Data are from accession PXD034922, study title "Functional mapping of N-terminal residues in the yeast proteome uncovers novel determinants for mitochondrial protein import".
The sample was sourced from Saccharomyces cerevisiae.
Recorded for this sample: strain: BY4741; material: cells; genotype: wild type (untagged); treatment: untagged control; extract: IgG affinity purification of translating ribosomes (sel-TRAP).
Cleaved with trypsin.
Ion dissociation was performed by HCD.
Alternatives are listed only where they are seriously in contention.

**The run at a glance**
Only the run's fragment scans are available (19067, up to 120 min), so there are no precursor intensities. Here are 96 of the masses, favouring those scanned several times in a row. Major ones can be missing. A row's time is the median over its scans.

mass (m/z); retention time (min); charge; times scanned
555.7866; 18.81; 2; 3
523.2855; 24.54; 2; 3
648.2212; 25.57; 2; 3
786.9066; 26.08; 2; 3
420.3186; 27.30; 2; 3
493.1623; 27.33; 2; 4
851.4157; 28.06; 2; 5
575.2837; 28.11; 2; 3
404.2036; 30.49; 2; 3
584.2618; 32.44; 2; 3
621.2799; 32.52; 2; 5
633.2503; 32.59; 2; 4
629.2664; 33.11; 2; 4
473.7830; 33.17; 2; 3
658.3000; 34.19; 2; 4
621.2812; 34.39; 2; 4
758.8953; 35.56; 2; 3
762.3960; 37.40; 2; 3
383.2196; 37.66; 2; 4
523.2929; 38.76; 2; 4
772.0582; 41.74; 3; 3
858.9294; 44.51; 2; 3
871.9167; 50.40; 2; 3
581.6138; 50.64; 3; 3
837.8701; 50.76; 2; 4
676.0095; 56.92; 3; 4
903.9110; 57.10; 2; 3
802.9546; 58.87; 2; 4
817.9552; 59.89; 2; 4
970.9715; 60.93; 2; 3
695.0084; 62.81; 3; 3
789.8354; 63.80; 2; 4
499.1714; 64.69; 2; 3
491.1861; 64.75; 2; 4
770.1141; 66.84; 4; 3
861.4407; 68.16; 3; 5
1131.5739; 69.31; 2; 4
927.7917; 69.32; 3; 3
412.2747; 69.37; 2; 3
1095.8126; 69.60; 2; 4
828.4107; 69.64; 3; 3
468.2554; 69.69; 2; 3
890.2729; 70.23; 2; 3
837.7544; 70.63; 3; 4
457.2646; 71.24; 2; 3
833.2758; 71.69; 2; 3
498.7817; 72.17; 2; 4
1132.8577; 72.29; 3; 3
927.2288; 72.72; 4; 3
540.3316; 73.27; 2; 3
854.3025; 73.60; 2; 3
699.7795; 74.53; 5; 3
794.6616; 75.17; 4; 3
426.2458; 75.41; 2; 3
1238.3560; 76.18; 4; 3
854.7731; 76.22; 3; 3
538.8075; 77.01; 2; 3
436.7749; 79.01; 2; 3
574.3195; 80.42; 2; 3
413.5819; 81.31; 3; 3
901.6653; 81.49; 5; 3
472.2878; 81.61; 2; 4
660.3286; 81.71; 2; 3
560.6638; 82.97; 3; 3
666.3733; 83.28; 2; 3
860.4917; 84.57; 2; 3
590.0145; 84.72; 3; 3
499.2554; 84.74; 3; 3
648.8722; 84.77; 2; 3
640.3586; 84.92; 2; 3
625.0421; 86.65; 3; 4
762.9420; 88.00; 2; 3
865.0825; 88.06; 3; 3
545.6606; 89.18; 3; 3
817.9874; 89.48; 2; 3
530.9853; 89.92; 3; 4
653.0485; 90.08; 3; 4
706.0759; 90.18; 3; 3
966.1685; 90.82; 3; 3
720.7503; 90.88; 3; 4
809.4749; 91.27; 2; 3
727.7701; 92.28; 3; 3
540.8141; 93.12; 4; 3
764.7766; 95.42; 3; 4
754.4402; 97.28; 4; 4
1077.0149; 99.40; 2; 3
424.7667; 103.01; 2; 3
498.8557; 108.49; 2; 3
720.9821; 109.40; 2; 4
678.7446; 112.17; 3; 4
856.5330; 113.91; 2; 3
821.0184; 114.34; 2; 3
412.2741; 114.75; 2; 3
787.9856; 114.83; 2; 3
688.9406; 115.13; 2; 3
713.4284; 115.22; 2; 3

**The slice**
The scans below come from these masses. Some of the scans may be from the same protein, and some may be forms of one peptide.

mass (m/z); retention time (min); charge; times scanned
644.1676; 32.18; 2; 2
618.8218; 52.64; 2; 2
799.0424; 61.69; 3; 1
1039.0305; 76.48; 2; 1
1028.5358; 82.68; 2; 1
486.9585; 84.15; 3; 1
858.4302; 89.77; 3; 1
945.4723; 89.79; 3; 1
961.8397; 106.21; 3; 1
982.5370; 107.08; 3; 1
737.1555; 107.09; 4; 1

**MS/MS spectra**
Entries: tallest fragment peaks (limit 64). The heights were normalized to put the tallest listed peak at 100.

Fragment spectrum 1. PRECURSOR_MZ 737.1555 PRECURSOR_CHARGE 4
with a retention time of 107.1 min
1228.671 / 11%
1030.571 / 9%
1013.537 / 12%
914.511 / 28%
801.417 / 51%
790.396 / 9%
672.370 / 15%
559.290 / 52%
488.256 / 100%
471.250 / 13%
Fragment ions: 488.256 is y5, 559.290 is y6, 672.370 is y7, 801.417 is y8, 914.511 is y9, 1030.571 is b11
Putative peptide: IGSGAPVYLTAVLEYLAAEILELAGNAAR [60%]

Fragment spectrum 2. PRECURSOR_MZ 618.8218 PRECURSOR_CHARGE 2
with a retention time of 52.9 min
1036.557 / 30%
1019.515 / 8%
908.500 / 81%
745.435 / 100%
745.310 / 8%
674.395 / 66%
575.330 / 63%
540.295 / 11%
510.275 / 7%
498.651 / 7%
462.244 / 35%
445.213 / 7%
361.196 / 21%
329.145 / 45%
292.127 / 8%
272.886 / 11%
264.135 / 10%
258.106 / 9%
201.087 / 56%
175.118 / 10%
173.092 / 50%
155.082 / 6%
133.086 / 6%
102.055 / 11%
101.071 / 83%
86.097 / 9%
Fragment ions: 175.118 is y1, 674.395 is y6, 908.500 is y8, 1036.557 is y9, 201.087 is b2, 329.145 is b3, 1019.515 is y9-NH3, 510.275 is y9-NH3++, 173.092 is a2, 258.106 is EQ internal, 86.097 is immonium L/I, 101.071 is immonium Q, 102.055 is immonium E
Putative peptide: AEQPHDLSAIR [90%]

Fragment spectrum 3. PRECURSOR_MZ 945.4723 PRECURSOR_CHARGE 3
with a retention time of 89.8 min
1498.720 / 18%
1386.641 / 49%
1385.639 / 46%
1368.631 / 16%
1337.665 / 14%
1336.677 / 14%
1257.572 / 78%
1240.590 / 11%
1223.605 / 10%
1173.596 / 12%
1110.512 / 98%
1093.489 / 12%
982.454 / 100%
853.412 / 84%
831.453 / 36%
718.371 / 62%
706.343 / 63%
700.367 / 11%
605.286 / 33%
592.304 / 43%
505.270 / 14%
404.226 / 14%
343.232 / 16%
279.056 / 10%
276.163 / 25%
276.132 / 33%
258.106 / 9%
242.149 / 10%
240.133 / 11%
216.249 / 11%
Fragment ions: 276.163 is y2, 404.226 is y3, 505.270 is y4, 592.304 is y5, 706.343 is y6, 853.412 is y7, 982.454 is y8, 1110.512 is y9, 1257.572 is y10, 1385.639 is y11, 1498.720 is y12, 718.371 is b7, 831.453 is b8, 1173.596 is b11, 1336.677 is b12, 1093.489 is y9-NH3, 1368.631 is y11-NH3, 1223.605 is y20-H2O++, 240.133 is b3-H2O, 700.367 is b7-H2O, 242.149 is LQ internal, 258.106 is QE internal, 276.132 is QF internal, 1386.641 is y11 iso1
Putative peptide: ISGIEFAILDNYLQFQEFNSTQTR [99%]

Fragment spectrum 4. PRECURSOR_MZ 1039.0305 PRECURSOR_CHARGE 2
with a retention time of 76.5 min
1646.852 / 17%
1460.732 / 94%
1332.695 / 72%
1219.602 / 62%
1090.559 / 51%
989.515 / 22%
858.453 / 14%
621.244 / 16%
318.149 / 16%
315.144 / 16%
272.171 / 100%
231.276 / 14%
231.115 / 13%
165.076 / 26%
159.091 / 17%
Fragment ions: 272.171 is y2, 989.515 is y8, 1090.559 is y9, 1219.602 is y10, 1332.695 is y11, 1460.732 is y12, 1646.852 is y13, 231.115 is b2, 318.149 is b3, 858.453 is b7, 315.144 is WQ internal, 159.091 is immonium W
Putative peptide: VMSLWQLETNSQQFLPR [99%]

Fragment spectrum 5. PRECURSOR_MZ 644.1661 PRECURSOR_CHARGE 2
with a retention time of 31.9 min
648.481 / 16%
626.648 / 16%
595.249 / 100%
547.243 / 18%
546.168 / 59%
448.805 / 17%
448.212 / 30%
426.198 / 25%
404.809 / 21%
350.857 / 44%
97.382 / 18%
Fragment ions: none
Putative peptide: none found

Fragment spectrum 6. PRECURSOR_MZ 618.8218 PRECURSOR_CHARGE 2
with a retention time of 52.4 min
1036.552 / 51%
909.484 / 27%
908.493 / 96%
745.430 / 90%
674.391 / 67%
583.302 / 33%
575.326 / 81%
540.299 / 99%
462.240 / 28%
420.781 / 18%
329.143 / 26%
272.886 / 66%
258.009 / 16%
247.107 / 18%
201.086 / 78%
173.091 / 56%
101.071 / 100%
The same precursor as scan 2. Recurring here: that scan's b2, b3, y6, y8 and y9.
Fragment ions: 674.391 is y6, 908.493 is y8, 1036.552 is y9, 583.302 is y10++, 201.086 is b2, 329.143 is b3, 173.091 is a2, 101.071 is immonium Q
Putative peptide: AEQPHDLSAIR [90%]

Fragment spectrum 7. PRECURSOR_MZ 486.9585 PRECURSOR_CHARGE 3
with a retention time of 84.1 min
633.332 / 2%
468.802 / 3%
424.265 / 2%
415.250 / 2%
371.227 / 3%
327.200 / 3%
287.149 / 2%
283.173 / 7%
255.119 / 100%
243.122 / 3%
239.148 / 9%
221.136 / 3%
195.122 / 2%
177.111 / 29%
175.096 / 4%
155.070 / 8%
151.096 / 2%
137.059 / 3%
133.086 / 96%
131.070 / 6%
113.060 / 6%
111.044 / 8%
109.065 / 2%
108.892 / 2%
Fragment ions: none
Putative peptide: no peptide assigned

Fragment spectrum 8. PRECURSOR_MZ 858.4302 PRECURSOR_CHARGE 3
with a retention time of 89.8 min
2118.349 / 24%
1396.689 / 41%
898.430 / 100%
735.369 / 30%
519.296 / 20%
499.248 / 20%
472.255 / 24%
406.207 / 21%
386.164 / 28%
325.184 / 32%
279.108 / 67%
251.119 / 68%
Fragment ions: 406.207 is y3, 519.296 is y4, 735.369 is y6, 898.430 is y7, 1396.689 is y12, 251.119 is a2, 325.184 is PNL internal, 386.164 is PSSN internal, 472.255 is FPNL internal, 499.248 is PSSNI internal
Putative peptide: MFPNLFSINLPSSNIYTDIMQK [60%]

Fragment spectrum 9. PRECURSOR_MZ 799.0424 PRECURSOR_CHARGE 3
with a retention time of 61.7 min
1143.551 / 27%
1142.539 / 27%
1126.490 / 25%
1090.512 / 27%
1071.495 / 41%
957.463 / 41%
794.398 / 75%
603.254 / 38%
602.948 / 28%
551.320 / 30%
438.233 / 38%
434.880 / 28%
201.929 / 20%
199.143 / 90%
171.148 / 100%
Fragment ions: 438.233 is y3, 551.320 is y4, 794.398 is y6, 957.463 is y7, 1071.495 is y8, 1142.539 is y9, 199.143 is b2, 1090.512 is b10, 171.148 is a2, 1143.551 is y9 iso1
Putative peptide: VVFSGENVEEYANYNELYQK [90%]

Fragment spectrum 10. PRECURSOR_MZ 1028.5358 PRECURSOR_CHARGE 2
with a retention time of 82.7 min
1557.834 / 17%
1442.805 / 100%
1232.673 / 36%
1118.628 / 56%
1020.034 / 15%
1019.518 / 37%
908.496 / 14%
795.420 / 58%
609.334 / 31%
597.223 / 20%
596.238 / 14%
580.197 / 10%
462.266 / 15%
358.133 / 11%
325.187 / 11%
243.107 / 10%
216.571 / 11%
Fragment ions: 462.266 is y4, 609.334 is y5, 795.420 is y6, 908.496 is y7, 1118.628 is y9, 1232.673 is y10, 1442.805 is y12, 1557.834 is y13, 596.238 is b5-H2O, 597.223 is b5-NH3, 1019.518 is parent-H2O++, 243.107 is QN internal, 325.187 is PIN internal, 358.133 is NQD internal
Putative peptide: QQNQDPINPLIWFSISR [99%]

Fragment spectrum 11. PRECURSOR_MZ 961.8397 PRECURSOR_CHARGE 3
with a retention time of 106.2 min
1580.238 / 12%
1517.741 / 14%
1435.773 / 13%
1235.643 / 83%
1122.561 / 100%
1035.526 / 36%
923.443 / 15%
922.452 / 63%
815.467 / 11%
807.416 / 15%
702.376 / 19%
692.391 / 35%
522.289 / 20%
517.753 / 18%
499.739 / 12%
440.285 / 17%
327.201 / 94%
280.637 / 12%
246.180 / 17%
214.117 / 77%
Fragment ions: 246.180 is y2, 522.289 is y4, 807.416 is y7, 922.452 is y8, 1035.526 is y9, 1122.561 is y10, 1235.643 is y11, 1435.773 is y13, 214.117 is b2, 327.201 is b3, 440.285 is b4, 702.376 is b6, 815.467 is b7, 1517.741 is b15-H2O
Putative peptide: NVLIFDLGGGTFDVSLLSIDEGVFEVK [99%]

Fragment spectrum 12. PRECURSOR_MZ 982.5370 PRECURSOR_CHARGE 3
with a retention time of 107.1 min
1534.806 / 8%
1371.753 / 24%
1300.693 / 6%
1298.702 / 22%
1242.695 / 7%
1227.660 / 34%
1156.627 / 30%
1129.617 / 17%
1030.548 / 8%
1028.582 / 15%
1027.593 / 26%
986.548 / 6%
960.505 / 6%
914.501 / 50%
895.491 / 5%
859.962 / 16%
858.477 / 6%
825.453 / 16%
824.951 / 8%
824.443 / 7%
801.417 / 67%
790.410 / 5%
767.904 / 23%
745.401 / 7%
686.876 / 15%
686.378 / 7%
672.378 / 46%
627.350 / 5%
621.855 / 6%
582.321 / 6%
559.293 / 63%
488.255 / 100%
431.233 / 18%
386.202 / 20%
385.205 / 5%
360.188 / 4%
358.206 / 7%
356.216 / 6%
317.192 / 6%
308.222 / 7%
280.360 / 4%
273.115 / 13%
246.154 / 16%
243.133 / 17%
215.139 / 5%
Fragment ions: 246.154 is y2, 317.192 is y3, 431.233 is y4, 488.255 is y5, 559.293 is y6, 672.378 is y7, 801.417 is y8, 914.501 is y9, 1027.593 is y10, 1156.627 is y11, 1227.660 is y12, 1298.702 is y13, 386.202 is b5, 582.321 is b7, 858.477 is b9, 1030.548 is b11, 1129.617 is b12, 1242.695 is b13, 1371.753 is b14, 1534.806 is b15, 358.206 is a5, 215.139 is LT internal, 243.133 is LE internal, 356.216 is EIL internal, 360.188 is PVY internal, 385.205 is LAAE internal
Putative peptide: IGSGAPVYLTAVLEYLAAEILELAGNAAR [99%]

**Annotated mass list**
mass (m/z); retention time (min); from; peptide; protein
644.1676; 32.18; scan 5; not assigned; -
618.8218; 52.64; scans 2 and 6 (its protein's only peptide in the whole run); AEQPHDLSAIR; YPL107W (rests on one peptide)
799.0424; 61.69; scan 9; VVFSGENVEEYANYNELYQK; URB1
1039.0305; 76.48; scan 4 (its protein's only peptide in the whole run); VMSLWQLETNSQQFLPR; NAN1 (rests on one peptide)
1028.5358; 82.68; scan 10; QQNQDPINPLIWFSISR; URB1
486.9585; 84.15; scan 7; not assigned; -
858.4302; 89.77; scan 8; MFPNLFSINLPSSNIYTDIMQK (uncertain); URB1, if the peptide is right
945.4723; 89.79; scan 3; ISGIEFAILDNYLQFQEFNSTQTR; URB1
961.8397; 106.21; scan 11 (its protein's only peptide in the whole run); NVLIFDLGGGTFDVSLLSIDEGVFEVK; SSA4 (or a close relative) (rests on one peptide)
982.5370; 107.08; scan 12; IGSGAPVYLTAVLEYLAAEILELAGNAAR; HTA1 (or a close relative)
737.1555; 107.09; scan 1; IGSGAPVYLTAVLEYLAAEILELAGNAAR (uncertain); HTA1 (or a close relative), if the peptide is right

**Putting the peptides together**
- Scans 3, 9 and 10: 3 peptides of Nucleolar pre-ribosomal-associated protein 1 (URB1, P34241). These scans cover residues 549-572, 894-913 and 1534-1550 of its 1764 residues. Scan 8 may belong here too.